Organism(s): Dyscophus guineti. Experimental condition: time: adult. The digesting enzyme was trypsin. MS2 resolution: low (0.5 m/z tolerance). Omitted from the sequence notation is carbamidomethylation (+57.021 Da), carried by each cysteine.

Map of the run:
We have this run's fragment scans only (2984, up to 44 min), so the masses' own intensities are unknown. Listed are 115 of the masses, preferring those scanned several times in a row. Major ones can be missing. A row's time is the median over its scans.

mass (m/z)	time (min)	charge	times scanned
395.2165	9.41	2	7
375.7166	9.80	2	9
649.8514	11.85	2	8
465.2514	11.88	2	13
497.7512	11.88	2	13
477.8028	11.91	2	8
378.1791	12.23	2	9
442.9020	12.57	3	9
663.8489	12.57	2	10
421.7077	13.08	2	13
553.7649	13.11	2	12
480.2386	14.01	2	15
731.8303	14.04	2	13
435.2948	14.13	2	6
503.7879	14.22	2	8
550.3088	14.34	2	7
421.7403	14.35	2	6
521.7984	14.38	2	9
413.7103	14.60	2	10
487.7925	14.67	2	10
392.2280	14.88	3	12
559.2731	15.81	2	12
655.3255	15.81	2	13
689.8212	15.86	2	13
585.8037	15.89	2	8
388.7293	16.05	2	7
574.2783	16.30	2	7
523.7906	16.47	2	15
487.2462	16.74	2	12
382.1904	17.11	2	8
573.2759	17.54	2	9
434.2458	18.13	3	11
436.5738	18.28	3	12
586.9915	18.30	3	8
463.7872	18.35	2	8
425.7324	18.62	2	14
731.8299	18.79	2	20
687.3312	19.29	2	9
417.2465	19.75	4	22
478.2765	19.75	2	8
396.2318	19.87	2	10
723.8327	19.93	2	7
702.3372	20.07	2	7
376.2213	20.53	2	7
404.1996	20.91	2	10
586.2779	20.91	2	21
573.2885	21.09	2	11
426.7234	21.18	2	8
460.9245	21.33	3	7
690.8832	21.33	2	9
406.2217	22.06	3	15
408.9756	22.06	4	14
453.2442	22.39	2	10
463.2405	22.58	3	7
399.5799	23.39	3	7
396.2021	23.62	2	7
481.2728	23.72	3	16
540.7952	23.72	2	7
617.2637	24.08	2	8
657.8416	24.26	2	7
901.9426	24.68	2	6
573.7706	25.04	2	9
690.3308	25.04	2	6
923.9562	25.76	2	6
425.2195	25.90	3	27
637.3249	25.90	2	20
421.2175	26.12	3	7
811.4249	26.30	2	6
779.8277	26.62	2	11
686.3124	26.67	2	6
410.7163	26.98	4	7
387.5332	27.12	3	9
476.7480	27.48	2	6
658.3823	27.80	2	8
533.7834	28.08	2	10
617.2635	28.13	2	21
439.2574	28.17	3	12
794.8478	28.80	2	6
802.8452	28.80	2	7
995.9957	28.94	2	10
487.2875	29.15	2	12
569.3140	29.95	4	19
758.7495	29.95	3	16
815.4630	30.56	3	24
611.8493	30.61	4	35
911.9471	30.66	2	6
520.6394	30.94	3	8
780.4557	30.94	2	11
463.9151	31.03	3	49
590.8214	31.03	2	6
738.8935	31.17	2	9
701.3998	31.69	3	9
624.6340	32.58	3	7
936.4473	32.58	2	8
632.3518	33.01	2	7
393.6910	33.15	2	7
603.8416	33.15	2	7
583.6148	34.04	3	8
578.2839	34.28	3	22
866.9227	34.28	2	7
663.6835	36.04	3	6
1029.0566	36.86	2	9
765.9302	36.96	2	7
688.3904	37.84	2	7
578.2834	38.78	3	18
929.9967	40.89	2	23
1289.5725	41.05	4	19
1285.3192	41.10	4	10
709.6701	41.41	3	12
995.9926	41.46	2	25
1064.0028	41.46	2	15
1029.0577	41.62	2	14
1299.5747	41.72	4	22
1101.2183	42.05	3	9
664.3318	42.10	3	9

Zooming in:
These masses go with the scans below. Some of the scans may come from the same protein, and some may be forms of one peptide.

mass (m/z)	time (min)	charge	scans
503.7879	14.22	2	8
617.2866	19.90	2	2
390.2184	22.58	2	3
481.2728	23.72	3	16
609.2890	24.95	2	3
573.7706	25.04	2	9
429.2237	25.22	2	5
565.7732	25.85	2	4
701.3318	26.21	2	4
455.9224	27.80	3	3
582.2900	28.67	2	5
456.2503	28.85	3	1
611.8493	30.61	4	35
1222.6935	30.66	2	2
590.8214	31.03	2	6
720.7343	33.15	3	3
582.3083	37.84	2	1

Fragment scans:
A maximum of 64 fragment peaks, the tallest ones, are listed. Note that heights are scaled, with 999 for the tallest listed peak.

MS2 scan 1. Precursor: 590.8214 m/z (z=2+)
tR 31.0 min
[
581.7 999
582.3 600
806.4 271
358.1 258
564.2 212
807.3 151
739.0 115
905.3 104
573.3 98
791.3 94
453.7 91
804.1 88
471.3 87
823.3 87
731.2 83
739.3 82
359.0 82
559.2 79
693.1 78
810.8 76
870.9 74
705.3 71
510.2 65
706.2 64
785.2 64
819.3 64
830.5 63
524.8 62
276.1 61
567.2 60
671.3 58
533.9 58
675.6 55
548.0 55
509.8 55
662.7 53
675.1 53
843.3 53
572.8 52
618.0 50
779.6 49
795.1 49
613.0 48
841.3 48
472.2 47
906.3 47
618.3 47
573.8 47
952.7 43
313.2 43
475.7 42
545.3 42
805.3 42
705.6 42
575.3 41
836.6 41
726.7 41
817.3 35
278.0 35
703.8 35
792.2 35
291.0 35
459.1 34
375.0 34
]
Peak labels: {"precursor-H2O 2+": 581.7, "y7": 806.4, "y3 or b3-NH3": 358.1, "y7 isotope": 807.3, "y8": 905.3, "y8 2+": 453.7, "y4": 471.3, "b7": 823.3, "y6": 705.3, "b2": 276.1, "y8 isotope": 906.3, "y5": 618.3, "b5-H2O": 545.3, "b4-NH3": 459.1}
Possible peptides:
- QFVTSFLPNK	firm, 99%
Protein: PRIT domain-containing protein (A0AAU7BBB6, Dyscophus guineti)

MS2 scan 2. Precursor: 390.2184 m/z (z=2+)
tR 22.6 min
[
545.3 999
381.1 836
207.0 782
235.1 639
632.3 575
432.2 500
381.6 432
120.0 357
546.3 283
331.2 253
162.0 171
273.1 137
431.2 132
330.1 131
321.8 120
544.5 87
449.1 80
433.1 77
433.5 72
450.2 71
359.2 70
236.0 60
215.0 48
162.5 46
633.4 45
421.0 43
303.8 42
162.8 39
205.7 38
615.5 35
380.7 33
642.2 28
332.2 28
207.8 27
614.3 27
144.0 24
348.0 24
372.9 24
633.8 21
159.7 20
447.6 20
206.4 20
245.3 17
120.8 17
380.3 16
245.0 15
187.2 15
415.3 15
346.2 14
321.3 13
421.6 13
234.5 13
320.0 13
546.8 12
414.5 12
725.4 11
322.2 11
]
Peak labels: {"y5": 545.3, "precursor-H2O 2+": 381.1, "a2": 207.0, "b2": 235.1, "y6": 632.3, "y4": 432.2, "y5 isotope": 546.3, "y3": 331.2, "y5 2+": 273.1, "b4-H2O": 431.2, "b3-H2O": 330.1, "b4": 449.1, "y4 isotope": 433.1, "y6-H2O": 614.3, "b3": 348.0}
Possible peptides:
- FSITSPK	good, 95%
Protein: PRIT domain-containing protein (A0AAU7BBB6, Dyscophus guineti)

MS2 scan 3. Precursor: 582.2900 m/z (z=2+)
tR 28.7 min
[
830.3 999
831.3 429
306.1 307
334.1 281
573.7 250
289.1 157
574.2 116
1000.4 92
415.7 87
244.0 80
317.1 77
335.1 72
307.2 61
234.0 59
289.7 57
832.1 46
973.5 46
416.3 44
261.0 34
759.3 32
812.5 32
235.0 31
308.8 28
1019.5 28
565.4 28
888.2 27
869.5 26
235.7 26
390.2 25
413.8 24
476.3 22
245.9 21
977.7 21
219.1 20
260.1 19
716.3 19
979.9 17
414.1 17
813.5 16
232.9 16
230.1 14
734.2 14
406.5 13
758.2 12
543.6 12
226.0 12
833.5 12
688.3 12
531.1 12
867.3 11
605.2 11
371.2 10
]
Peak labels: {"y7": 830.3, "y7 isotope": 831.3, "a2": 306.1, "b2": 334.1, "precursor-NH3 2+": 574.2, "b8-NH3": 1000.4, "y7 2+": 415.7, "y7-H2O": 812.5, "y4": 476.3, "y8": 977.7, "y7-H2O isotope": 813.5}
Possible peptides:
- WFPQESELK	firm, 99%
Protein: PRIT domain-containing protein (A0AAU7BBB6, Dyscophus guineti)

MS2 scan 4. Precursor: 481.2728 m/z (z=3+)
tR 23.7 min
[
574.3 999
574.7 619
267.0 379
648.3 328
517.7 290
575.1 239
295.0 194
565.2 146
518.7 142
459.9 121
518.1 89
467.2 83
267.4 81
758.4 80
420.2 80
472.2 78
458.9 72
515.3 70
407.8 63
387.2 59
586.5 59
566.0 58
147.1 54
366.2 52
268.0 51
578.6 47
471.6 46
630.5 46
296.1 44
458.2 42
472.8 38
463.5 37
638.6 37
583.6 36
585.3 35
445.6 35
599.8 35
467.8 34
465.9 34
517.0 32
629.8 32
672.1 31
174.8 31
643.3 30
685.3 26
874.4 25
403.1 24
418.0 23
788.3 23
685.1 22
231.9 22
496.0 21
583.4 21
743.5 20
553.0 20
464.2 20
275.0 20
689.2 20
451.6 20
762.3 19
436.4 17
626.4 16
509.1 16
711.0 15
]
Peak labels: {"y10 2+": 574.3, "a2": 267.0, "b11 2+ or y11 2+": 648.3, "y9 2+": 517.7, "b2": 295.0, "y10-H2O 2+": 565.2, "y8 2+": 467.2, "b7 2+": 420.2, "y6 2+": 366.2, "y5-H2O": 585.3}
Possible peptides:
- FFITSDKTNLKK	firm, 99%
Protein: PRIT domain-containing protein (A0AAU7BBB6, Dyscophus guineti)

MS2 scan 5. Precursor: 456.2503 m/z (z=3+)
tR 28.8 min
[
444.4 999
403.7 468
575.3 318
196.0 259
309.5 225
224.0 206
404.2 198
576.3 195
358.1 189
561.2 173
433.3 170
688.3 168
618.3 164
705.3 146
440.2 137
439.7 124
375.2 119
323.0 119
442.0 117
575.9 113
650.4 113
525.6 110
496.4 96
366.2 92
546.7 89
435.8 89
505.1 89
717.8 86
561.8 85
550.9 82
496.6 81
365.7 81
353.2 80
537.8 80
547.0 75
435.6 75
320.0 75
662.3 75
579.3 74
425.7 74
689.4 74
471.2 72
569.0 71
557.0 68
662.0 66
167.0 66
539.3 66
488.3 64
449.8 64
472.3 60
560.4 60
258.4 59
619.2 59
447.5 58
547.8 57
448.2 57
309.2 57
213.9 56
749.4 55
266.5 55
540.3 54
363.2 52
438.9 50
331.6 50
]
Relative to scan 1, the neutral mass is about 186.10 Da heavier. Shared peaks include that scan's y4, y5 and y6.
Peak labels: {"y7 2+": 403.7, "y3": 358.1, "b5": 561.2, "y5": 618.3, "y6": 705.3, "b8-H2O 2+": 439.7, "b7 2+": 375.2, "b9-H2O 2+": 496.4, "b7-H2O 2+": 366.2, "b9 2+": 505.1, "y6 2+": 353.2, "b6": 662.3, "y4": 471.2, "y5 isotope": 619.2, "b7": 749.4}
Possible peptides:
- GKQ[Deamidated]FVTSFLPNK	tentative, 55%
Protein: PRIT domain-containing protein (A0AAU7BBB6, Dyscophus guineti), if the peptide is right

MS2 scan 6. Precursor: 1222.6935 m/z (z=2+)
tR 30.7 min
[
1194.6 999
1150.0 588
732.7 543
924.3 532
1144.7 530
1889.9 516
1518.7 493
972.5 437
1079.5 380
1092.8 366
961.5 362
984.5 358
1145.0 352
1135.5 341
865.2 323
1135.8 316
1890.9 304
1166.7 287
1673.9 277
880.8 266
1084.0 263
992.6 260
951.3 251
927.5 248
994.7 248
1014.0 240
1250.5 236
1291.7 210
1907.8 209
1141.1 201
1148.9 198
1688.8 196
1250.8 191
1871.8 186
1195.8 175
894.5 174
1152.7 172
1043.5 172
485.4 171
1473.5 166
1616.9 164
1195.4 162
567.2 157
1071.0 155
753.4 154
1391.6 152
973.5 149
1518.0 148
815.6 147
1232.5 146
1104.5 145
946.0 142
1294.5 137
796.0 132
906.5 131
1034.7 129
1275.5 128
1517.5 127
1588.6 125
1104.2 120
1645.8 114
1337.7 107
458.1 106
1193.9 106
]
Peak labels: {"b11": 1194.6, "y21 2+": 1144.7, "b18": 1889.9, "b9": 984.5, "b18 isotope": 1890.9, "a11": 1166.7, "b16": 1673.9, "y9": 927.5, "y19-H2O 2+": 1014.0, "y12": 1250.5, "b12": 1291.7, "b20 2+": 1043.5, "b15": 1616.9, "b11 isotope": 1195.4, "y7-H2O": 753.4, "a16": 1645.8}
Possible peptides:
- VGKDETVRVPIPPEVGSEPVVIK	firm, 99%
Protein: PRIT domain-containing protein (A0AAU7BBB6, Dyscophus guineti)

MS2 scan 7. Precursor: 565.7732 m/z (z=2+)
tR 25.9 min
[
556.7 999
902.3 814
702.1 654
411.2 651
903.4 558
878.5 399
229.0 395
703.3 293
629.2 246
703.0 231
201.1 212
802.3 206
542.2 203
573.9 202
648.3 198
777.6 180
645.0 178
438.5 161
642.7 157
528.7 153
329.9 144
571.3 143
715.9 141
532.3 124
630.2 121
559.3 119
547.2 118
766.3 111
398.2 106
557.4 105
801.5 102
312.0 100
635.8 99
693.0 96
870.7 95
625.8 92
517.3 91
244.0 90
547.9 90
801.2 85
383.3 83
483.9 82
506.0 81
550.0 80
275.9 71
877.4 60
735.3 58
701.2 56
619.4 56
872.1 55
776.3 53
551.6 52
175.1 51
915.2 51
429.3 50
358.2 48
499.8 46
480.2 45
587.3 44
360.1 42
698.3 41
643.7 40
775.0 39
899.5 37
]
Peak labels: {"precursor-H2O 2+": 556.7, "y8": 902.3, "y6": 702.1, "b4-H2O": 411.2, "y8 isotope": 903.4, "b2": 229.0, "b6-H2O": 629.2, "y6 isotope": 703.0, "a2": 201.1, "b5-H2O": 542.2, "b3": 329.9, "y5": 571.3, "b6-H2O isotope": 630.2, "y7": 801.5, "b3-H2O": 312.0, "y4": 483.9, "b4": 429.3}
Possible peptides:
- DITVMSSSYK	firm, 99%
Protein: PRIT domain-containing protein (A0AAU7BBB6, Dyscophus guineti)

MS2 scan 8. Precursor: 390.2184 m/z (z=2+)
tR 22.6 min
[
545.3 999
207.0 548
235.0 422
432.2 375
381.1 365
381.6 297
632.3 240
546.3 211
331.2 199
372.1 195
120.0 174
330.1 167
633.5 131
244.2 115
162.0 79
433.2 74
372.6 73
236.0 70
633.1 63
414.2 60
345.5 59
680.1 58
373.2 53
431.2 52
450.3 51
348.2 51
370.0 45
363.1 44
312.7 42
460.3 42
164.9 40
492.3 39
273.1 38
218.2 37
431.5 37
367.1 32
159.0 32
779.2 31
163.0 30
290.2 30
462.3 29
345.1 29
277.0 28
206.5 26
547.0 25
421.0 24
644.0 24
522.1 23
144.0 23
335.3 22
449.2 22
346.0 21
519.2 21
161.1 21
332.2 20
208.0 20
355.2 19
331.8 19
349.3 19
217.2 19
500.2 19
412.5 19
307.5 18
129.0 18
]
The same precursor as scan 2 and at about the same time. Shared peaks include scan 2's b2, b3, b4, y3, y4, y5, y5 2+ and y6.
Peak labels: {"y5": 545.3, "a2": 207.0, "b2": 235.0, "y4": 432.2, "precursor-H2O 2+": 381.1, "y6": 632.3, "y5 isotope": 546.3, "y3": 331.2, "b3-H2O": 330.1, "y2": 244.2, "y4 isotope": 433.2, "y6 isotope": 633.1, "y4-H2O": 414.2, "b4-H2O": 431.2, "b3": 348.2, "y5 2+": 273.1, "b4": 449.2}
Possible peptides:
- FSITSPK	firm, 99%
Protein: PRIT domain-containing protein (A0AAU7BBB6, Dyscophus guineti)

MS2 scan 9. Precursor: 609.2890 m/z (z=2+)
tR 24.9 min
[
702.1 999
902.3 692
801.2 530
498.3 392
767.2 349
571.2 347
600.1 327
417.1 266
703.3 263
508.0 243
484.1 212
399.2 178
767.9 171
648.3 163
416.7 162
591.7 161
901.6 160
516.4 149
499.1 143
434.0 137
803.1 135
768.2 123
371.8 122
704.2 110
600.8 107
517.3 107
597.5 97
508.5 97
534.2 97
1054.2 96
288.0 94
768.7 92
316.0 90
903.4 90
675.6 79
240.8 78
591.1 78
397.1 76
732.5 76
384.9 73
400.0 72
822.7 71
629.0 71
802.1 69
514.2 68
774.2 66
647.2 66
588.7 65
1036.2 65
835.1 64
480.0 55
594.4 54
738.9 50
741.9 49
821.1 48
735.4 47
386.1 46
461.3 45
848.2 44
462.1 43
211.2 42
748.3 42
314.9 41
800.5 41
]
Compared with scan 7, this peptide measures about 87.03 Da heavier. Recurring here: scan 7's y4, y5, y6, y7 and y8. Shifted by that mass: scan 7's b2 to 316.0 (b3 here), b3 to 417.1 (b4 here), b4 to 516.4 (b5 here).
Peak labels: {"y6": 702.1, "y8": 902.3, "y7": 801.2, "b5-H2O": 498.3, "y5": 571.2, "precursor-H2O 2+": 600.1, "b4": 417.1, "y6 isotope": 703.3, "y4": 484.1, "b4-H2O": 399.2, "b5": 516.4, "b5-H2O isotope": 499.1, "b8-H2O": 803.1, "y9 2+": 508.5, "a3": 288.0, "b3": 316.0, "y8 isotope": 903.4, "y3": 397.1, "y7 isotope": 802.1, "b6": 647.2, "b8": 821.1}
Possible peptides:
- SDITVMSSSYK	firm, 99%
Protein: PRIT domain-containing protein (A0AAU7BBB6, Dyscophus guineti)

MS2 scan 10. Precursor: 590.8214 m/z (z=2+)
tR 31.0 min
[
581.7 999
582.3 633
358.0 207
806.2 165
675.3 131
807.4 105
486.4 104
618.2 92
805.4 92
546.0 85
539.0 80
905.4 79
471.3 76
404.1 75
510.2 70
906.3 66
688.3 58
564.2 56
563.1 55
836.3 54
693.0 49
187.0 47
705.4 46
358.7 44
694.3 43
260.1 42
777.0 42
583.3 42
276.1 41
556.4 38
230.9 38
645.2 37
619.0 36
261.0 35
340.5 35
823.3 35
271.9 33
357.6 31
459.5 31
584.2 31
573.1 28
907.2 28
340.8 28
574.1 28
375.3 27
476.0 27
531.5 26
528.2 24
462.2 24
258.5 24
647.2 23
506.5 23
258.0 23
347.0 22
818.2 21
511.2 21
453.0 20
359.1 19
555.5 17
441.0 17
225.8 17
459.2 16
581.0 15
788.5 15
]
Same precursor as scan 1 and at about the same time. Recurring here: scan 1's b2, b7, y4, y5, y6 and y8.
Peak labels: {"precursor-H2O 2+": 581.7, "y3 or b3-NH3": 358.0, "y7 or b7-NH3": 806.2, "y5": 618.2, "b7-H2O": 805.4, "b5-NH3": 546.0, "y8": 905.4, "y4": 471.3, "y6-NH3": 688.3, "b5": 563.1, "y6": 705.4, "b2": 276.1, "y5 isotope": 619.0, "b7": 823.3, "b3": 375.3, "b4": 476.0, "b2-H2O": 258.0, "a3": 347.0, "b4-NH3": 459.2}
Possible peptides:
- QFVTSFLPNK	firm, 99%
Protein: PRIT domain-containing protein (A0AAU7BBB6, Dyscophus guineti)

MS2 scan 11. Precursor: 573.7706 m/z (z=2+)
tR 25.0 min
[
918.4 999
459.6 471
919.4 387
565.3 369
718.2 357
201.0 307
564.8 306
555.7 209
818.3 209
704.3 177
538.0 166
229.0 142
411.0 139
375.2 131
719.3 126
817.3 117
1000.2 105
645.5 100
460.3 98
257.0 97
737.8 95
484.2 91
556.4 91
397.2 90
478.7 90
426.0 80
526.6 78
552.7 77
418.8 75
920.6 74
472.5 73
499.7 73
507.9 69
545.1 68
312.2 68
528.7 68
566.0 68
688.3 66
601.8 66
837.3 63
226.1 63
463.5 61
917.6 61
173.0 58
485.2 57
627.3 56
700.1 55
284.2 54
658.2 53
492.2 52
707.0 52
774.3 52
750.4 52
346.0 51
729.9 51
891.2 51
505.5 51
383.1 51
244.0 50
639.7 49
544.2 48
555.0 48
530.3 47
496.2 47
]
Relative to scan 7, this peptide measures about 15.99 Da heavier. Recurring here: scan 7's b2 and y4. Moved by the same mass: that scan's y6 to 718.2, y7 to 817.3, y8 to 918.4.
Peak labels: {"y8": 918.4, "y8 2+": 459.6, "y8 isotope": 919.4, "y6": 718.2, "a2": 201.0, "precursor-H2O 2+": 564.8, "b2": 229.0, "b4-H2O": 411.0, "y6 isotope": 719.3, "y7": 817.3, "y4": 484.2, "y3": 397.2, "b3-H2O": 312.2, "b8": 837.3, "y6-H2O": 700.1, "b7": 750.4}
Possible peptides:
- DITVM[Oxidation]SSSYK	firm, 99%
Protein: PRIT domain-containing protein (A0AAU7BBB6, Dyscophus guineti)

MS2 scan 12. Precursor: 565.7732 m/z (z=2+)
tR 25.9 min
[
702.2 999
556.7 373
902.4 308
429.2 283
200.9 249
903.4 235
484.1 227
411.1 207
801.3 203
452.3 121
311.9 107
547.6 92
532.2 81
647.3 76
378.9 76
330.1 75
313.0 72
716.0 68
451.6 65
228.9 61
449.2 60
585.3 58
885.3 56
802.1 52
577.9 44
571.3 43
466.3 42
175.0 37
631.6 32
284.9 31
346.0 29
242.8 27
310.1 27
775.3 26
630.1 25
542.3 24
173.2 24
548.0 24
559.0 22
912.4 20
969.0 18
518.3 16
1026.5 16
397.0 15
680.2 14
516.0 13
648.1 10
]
Same precursor as scan 7 and at about the same time. Shared peaks include scan 7's b2, b3, b4, y4, y5, y6, y7 and y8.
Peak labels: {"y6": 702.2, "precursor-H2O 2+": 556.7, "y8": 902.4, "b4": 429.2, "a2": 200.9, "y4": 484.1, "b4-H2O": 411.1, "y7": 801.3, "b3-H2O": 311.9, "a5": 532.2, "b6": 647.3, "b3": 330.1, "y8 2+": 451.6, "b2": 228.9, "y8-NH3": 885.3, "y7 isotope": 802.1, "y5": 571.3, "y2": 310.1, "b5-H2O": 542.3}
Possible peptides:
- DITVMSSSYK	firm, 99%
Protein: PRIT domain-containing protein (A0AAU7BBB6, Dyscophus guineti)

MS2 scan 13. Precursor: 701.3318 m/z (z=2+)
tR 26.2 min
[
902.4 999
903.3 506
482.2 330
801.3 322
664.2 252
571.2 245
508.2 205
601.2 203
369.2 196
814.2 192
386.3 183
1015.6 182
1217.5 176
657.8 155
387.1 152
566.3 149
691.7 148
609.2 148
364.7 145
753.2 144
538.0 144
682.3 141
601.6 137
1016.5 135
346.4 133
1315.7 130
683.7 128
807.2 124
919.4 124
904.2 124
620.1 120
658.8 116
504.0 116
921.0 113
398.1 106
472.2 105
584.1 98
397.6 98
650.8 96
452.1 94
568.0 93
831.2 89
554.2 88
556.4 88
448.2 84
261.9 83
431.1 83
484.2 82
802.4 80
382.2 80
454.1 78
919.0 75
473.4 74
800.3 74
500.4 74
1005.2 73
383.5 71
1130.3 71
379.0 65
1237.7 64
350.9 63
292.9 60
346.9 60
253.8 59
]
Against scan 9, the neutral mass is about 184.09 Da heavier. Recurring here: scan 9's y4, y5, y7, y8 and y9 2+. Shifted by that mass: scan 9's b3 to 500.4 (b5 here), b4 to 601.2 (b6 here), b6 to 831.2 (b8 here).
Peak labels: {"y8": 902.4, "y8 isotope": 903.3, "b5-H2O": 482.2, "y7": 801.3, "y5": 571.2, "y9 2+": 508.2, "b6": 601.2, "y9": 1015.6, "y11": 1217.5, "y12 2+": 657.8, "b4": 387.1, "y11 2+": 609.2, "b7-H2O": 682.3, "y9 isotope": 1016.5, "a5": 472.2, "b8": 831.2, "y5-NH3": 554.2, "y4": 484.2, "y7 isotope": 802.4, "b5": 500.4, "y10": 1130.3, "y3-H2O": 379.0, "b12-H2O": 1237.7}
Possible peptides:
- SPSDITVMSSSYK	firm, 99%
Protein: PRIT domain-containing protein (A0AAU7BBB6, Dyscophus guineti)

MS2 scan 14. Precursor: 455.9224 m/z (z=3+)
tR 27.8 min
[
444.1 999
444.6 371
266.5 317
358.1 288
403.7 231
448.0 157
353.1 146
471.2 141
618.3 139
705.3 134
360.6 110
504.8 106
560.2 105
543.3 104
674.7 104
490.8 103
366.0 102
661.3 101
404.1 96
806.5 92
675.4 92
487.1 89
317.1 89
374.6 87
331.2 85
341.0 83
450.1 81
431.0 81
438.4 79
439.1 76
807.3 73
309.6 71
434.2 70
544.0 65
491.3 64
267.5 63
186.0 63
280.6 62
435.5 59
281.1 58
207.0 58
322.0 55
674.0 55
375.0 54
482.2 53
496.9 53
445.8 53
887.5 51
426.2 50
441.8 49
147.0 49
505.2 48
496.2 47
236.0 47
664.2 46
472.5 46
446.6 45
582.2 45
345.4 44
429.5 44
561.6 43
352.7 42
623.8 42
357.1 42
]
Against scan 1, the neutral mass is about 185.12 Da heavier. The peaks in common include that scan's y4, y5, y6 and y7.
Peak labels: {"y8-H2O 2+ or b4-NH3": 444.1, "y3": 358.1, "y7 2+": 403.7, "y6 2+": 353.1, "y4": 471.2, "y5": 618.3, "y6": 705.3, "b9 2+": 504.8, "b5": 560.2, "b5-NH3": 543.3, "b6": 661.3, "y7": 806.5, "b7 2+": 374.6, "b6 2+": 331.2, "precursor-H2O 3+": 450.1, "b5 2+": 280.6, "y1": 147.0}
Possible peptides:
- GKQFVTSFLPNK	firm, 99%
Protein: PRIT domain-containing protein (A0AAU7BBB6, Dyscophus guineti)

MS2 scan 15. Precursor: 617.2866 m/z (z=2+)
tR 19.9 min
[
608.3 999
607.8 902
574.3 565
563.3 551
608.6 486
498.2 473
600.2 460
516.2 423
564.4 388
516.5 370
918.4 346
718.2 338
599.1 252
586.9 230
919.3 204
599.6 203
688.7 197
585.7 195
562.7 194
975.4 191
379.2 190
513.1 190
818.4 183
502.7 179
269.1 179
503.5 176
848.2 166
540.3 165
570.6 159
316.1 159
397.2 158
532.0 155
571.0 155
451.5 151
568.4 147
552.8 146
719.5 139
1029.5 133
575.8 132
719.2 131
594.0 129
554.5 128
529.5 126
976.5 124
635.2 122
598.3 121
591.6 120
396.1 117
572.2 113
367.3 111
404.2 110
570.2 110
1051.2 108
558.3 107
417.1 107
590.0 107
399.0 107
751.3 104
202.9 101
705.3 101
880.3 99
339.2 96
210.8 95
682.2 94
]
Relative to scan 9, this peptide measures about 16.00 Da heavier. The peaks in common include scan 9's b3, b4, b5 and y3. Moved by the same mass: scan 9's y6 to 718.2, y8 to 918.4.
Peak labels: {"precursor-H2O 2+": 608.3, "b5-H2O": 498.2, "b5": 516.2, "y8": 918.4, "y6": 718.2, "y8 isotope": 919.3, "y3-H2O": 379.2, "b3": 316.1, "y3": 397.2, "y6 isotope": 719.2, "b4": 417.1, "b4-H2O": 399.0, "b2": 202.9}
Possible peptides:
- SDITVM[Oxidation]SSSYK	firm, 99%
Protein: PRIT domain-containing protein (A0AAU7BBB6, Dyscophus guineti)

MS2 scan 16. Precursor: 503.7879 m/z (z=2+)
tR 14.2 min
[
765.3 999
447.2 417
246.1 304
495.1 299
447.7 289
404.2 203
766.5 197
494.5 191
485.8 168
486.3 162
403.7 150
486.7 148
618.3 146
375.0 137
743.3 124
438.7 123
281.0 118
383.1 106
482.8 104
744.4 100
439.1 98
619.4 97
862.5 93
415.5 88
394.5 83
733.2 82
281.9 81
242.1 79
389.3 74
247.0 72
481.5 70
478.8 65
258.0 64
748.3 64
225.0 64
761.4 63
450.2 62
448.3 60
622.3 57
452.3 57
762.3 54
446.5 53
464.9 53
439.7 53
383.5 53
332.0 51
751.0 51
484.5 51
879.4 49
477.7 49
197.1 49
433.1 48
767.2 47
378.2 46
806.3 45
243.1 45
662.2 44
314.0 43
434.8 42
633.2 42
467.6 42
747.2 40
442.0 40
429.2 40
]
Peak labels: {"y6": 765.3, "y7 2+": 447.2, "y2": 246.1, "y6 isotope": 766.5, "b4-H2O or y4-NH3": 486.3, "y5": 618.3, "y3": 375.0, "b6-H2O": 743.3, "y6 2+": 383.1, "b2": 242.1, "b3": 389.3, "y6-NH3": 748.3, "b2-NH3": 225.0, "b6": 761.4, "y6-H2O": 747.2}
Possible peptides:
- IKFDKEAR	firm, 98%
Protein: PRIT domain-containing protein (A0AAU7BBB6, Dyscophus guineti)

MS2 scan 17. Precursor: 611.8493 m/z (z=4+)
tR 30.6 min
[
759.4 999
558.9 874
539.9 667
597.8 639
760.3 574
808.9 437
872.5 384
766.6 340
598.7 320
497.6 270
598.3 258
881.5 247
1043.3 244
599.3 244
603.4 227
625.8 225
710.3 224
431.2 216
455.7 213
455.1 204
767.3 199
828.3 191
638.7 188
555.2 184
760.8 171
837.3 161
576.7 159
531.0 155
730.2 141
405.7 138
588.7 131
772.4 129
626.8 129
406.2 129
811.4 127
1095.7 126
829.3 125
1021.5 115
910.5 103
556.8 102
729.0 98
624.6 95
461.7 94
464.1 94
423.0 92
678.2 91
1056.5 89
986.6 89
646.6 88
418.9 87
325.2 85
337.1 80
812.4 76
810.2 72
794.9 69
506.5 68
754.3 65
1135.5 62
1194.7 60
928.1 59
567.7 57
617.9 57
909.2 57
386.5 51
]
Peak labels: {"b14 2+": 759.4, "b16 3+": 558.9, "b15 3+": 539.9, "b11 2+": 597.8, "b15 2+": 808.9, "b17-H2O 2+ or b17-NH3 2+": 872.5, "y12 2+": 625.8, "y8": 828.3, "y5": 555.2, "b16 2+": 837.3, "y8-NH3": 811.4, "y8 isotope": 829.3, "y9-NH3": 910.5, "y10": 1056.5, "b12 2+": 646.6, "y8-NH3 isotope": 812.4, "y7-NH3": 754.3, "b11": 1194.7, "y7 2+": 386.5}
Possible peptides:
- VGKDETVRVPIPPEVGSEPVVIK	good, 90%
Protein: PRIT domain-containing protein (A0AAU7BBB6, Dyscophus guineti)

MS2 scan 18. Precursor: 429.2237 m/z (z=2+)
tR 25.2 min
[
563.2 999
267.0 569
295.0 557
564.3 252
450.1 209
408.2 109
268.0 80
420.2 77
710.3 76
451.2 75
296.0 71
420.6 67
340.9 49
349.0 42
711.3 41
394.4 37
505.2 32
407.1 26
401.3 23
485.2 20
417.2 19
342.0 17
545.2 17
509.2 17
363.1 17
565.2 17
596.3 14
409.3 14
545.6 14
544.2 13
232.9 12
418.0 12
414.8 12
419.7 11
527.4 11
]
Peak labels: {"y5": 563.2, "a2": 267.0, "b2": 295.0, "y5 isotope": 564.3, "y4": 450.1, "b3": 408.2, "precursor-H2O 2+": 420.2, "y6": 710.3, "y4 isotope": 451.2, "y3": 349.0, "b6": 711.3, "b3 isotope": 409.3}
Possible peptides:
- FFITSDK	firm, 99%
Protein: PRIT domain-containing protein (A0AAU7BBB6, Dyscophus guineti)

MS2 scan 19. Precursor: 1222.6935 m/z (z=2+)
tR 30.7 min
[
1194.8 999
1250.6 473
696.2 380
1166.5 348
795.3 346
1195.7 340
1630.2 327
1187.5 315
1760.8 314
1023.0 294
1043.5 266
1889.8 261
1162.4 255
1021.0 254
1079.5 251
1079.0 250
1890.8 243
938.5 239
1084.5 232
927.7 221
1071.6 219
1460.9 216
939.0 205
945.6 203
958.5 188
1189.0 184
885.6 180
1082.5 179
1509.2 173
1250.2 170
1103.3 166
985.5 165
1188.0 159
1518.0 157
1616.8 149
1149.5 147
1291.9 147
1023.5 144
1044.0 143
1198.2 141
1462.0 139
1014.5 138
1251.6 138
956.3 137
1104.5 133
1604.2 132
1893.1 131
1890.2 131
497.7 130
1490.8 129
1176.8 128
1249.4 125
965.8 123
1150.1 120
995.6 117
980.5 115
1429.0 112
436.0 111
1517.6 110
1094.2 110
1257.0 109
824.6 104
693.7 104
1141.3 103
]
The same precursor as scan 6 and at about the same time. The peaks in common include scan 6's b11, b12, b15, b18, y9 and y12.
Peak labels: {"b11": 1194.8, "y12": 1250.6, "b11 isotope": 1195.7, "b17": 1760.8, "y19 2+": 1023.0, "b18": 1889.8, "y9": 927.7, "y14": 1460.9, "b18 2+": 945.6, "y18 2+": 958.5, "b8": 885.6, "b14": 1518.0, "b15": 1616.8, "b12": 1291.9, "y14 isotope": 1462.0, "y12 isotope": 1251.6}
Possible peptides:
- VGKDETVRVPIPPEVGSEPVVIK	firm, 99%
Protein: PRIT domain-containing protein (A0AAU7BBB6, Dyscophus guineti)

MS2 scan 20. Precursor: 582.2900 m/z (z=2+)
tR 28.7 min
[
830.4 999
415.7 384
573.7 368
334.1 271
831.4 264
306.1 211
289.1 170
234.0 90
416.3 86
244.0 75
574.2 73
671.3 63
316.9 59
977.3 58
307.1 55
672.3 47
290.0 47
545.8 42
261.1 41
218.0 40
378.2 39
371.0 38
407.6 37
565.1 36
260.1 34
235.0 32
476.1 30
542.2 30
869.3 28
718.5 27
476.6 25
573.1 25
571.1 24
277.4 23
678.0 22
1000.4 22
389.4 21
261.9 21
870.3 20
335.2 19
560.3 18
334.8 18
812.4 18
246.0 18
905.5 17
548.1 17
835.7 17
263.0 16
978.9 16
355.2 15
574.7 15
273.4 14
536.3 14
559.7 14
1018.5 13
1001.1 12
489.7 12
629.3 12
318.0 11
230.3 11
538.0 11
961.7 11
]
Same precursor as scan 3 and at about the same time. Shared peaks include scan 3's b2, y4, y7 and y7 2+.
Peak labels: {"y7": 830.4, "y7 2+": 415.7, "precursor-H2O 2+": 573.7, "b2": 334.1, "y7 isotope": 831.4, "a2": 306.1, "b5-NH3": 671.3, "y2": 260.1, "y4": 476.1, "b4-NH3": 542.2, "b8-NH3": 1000.4}
Possible peptides:
- WFPQESELK	firm, 99%
Protein: PRIT domain-containing protein (A0AAU7BBB6, Dyscophus guineti)

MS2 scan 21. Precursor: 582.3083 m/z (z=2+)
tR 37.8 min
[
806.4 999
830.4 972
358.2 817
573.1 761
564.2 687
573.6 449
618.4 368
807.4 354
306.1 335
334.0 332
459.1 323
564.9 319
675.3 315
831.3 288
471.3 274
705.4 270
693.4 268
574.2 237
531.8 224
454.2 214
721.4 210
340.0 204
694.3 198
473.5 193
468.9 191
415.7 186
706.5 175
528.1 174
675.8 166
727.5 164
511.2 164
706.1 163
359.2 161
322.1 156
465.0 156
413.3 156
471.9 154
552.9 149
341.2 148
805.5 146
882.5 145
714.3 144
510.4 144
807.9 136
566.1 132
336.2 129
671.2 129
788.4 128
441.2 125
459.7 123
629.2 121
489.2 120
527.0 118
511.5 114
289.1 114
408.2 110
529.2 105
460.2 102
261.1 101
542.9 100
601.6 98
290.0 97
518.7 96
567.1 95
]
Against scan 1, the neutral mass is about 17.03 Da lighter. Shared peaks include scan 1's y4, y5, y6 and y7.
Peak labels: {"y7": 806.4, "y3": 358.2, "precursor-H2O 2+": 573.1, "y5": 618.4, "y7 isotope": 807.4, "b6-H2O": 675.3, "y4": 471.3, "y6": 705.4, "b6": 693.4, "y3 isotope": 359.2, "b7-H2O": 788.4, "b4-H2O": 441.2, "y2": 261.1}
Possible peptides:
- [Gln->pyro-Glu]-QFVTSFLPNK	firm, 99%
Protein: PRIT domain-containing protein (A0AAU7BBB6, Dyscophus guineti)

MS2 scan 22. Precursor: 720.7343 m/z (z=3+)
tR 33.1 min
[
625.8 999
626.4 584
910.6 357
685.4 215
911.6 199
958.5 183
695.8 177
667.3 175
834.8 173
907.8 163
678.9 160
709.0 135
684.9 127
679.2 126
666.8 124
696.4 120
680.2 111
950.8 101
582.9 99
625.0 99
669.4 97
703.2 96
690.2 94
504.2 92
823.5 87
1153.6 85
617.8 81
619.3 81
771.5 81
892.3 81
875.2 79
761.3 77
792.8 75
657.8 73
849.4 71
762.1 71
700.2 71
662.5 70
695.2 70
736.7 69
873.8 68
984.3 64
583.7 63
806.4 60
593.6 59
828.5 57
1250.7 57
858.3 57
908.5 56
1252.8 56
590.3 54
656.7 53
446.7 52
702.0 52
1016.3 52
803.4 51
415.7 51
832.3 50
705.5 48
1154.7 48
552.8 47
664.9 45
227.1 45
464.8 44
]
Relative to scan 17, the neutral mass is about 284.19 Da lighter. Recurring here: that scan's y8 and y12 2+. Shifted by that mass, divided by the ion's charge: scan 17's b11 to 910.6 (b8 here), b12 2+ to 504.2 (b9 2+ here), b15 2+ to 666.8 (b12 2+ here).
Peak labels: {"y12 2+": 625.8, "b8": 910.6, "b8 isotope": 911.6, "y18 2+": 958.5, "b13 2+": 695.8, "y17 2+": 907.8, "b12 2+": 666.8, "b18 2+": 950.8, "b9 2+": 504.2, "y11": 1153.6, "y7": 771.5, "b8-H2O or b17-H2O 2+": 892.3, "b6": 700.2, "y8": 828.5, "y12": 1250.7, "b15 2+": 803.4, "y11 isotope": 1154.7, "b10 2+": 552.8, "b2-H2O": 227.1}
Possible peptides:
- DETVRVPIPPEVGSEPVVIK	firm, 99%
Protein: PRIT domain-containing protein (A0AAU7BBB6, Dyscophus guineti)

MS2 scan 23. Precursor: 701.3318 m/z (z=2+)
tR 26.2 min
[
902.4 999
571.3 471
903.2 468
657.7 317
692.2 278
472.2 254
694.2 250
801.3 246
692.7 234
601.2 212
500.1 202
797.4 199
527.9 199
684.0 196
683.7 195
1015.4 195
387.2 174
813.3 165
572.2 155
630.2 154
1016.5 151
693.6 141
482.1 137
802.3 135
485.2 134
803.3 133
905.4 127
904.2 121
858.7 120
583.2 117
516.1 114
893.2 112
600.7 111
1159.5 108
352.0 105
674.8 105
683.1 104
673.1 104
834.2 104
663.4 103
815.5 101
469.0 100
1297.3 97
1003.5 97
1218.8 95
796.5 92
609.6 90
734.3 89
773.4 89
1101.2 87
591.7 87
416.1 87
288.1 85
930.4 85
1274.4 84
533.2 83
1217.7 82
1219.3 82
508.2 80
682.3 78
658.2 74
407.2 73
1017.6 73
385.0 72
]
The same precursor as scan 13 and at about the same time. Shared peaks include scan 13's b6, y5, y7, y8, y9, y9 2+, y11 and y12 2+.
Peak labels: {"y8": 902.4, "y5": 571.3, "y8 isotope": 903.2, "y12 2+": 657.7, "precursor-H2O 2+": 692.2, "a5": 472.2, "y7": 801.3, "b6": 601.2, "b5": 500.1, "y9": 1015.4, "b4": 387.2, "b8-H2O": 813.3, "y5 isotope": 572.2, "y9 isotope": 1016.5, "b5-H2O": 482.1, "y7 isotope": 802.3, "b6-H2O": 583.2, "y11": 1217.7, "y9 2+": 508.2, "b7-H2O": 682.3}
Possible peptides:
- SPSDITVMSSSYK	firm, 99%
Protein: PRIT domain-containing protein (A0AAU7BBB6, Dyscophus guineti)

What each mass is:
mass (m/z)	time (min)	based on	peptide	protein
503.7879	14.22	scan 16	IKFDKEAR	PRIT domain-containing protein (A0AAU7BBB6)
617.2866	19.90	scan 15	SDITVM[Oxidation]SSSYK	PRIT domain-containing protein (A0AAU7BBB6)
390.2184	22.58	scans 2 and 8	FSITSPK	PRIT domain-containing protein (A0AAU7BBB6)
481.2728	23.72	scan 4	FFITSDKTNLKK	PRIT domain-containing protein (A0AAU7BBB6)
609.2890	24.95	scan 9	SDITVMSSSYK	PRIT domain-containing protein (A0AAU7BBB6)
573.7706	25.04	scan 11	DITVM[Oxidation]SSSYK	PRIT domain-containing protein (A0AAU7BBB6)
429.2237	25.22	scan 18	FFITSDK	PRIT domain-containing protein (A0AAU7BBB6)
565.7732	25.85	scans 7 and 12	DITVMSSSYK	PRIT domain-containing protein (A0AAU7BBB6)
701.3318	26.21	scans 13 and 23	SPSDITVMSSSYK	PRIT domain-containing protein (A0AAU7BBB6)
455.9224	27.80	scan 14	GKQFVTSFLPNK	PRIT domain-containing protein (A0AAU7BBB6)
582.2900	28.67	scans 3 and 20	WFPQESELK	PRIT domain-containing protein (A0AAU7BBB6)
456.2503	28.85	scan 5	GKQ[Deamidated]FVTSFLPNK (uncertain)	PRIT domain-containing protein (A0AAU7BBB6), if the peptide is right
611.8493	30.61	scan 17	VGKDETVRVPIPPEVGSEPVVIK	PRIT domain-containing protein (A0AAU7BBB6)
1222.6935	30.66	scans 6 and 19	VGKDETVRVPIPPEVGSEPVVIK	PRIT domain-containing protein (A0AAU7BBB6)
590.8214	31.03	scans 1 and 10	QFVTSFLPNK	PRIT domain-containing protein (A0AAU7BBB6)
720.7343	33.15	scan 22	DETVRVPIPPEVGSEPVVIK	PRIT domain-containing protein (A0AAU7BBB6)
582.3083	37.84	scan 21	[Gln->pyro-Glu]-QFVTSFLPNK	PRIT domain-containing protein (A0AAU7BBB6)

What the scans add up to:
- Scans 1, 2, 3, 4, 6, 7, 8, 9, 10, 11, 12, 13, 14, 15, 16, 17, 18, 19, 20, 21, 22 and 23: 12 peptides of PRIT domain-containing protein (A0AAU7BBB6, Dyscophus guineti). These scans cover residues 979-1029, 1979-1987, 2004-2015 and 2036-2047 of its 3243 residues. Scan 5 may belong here too.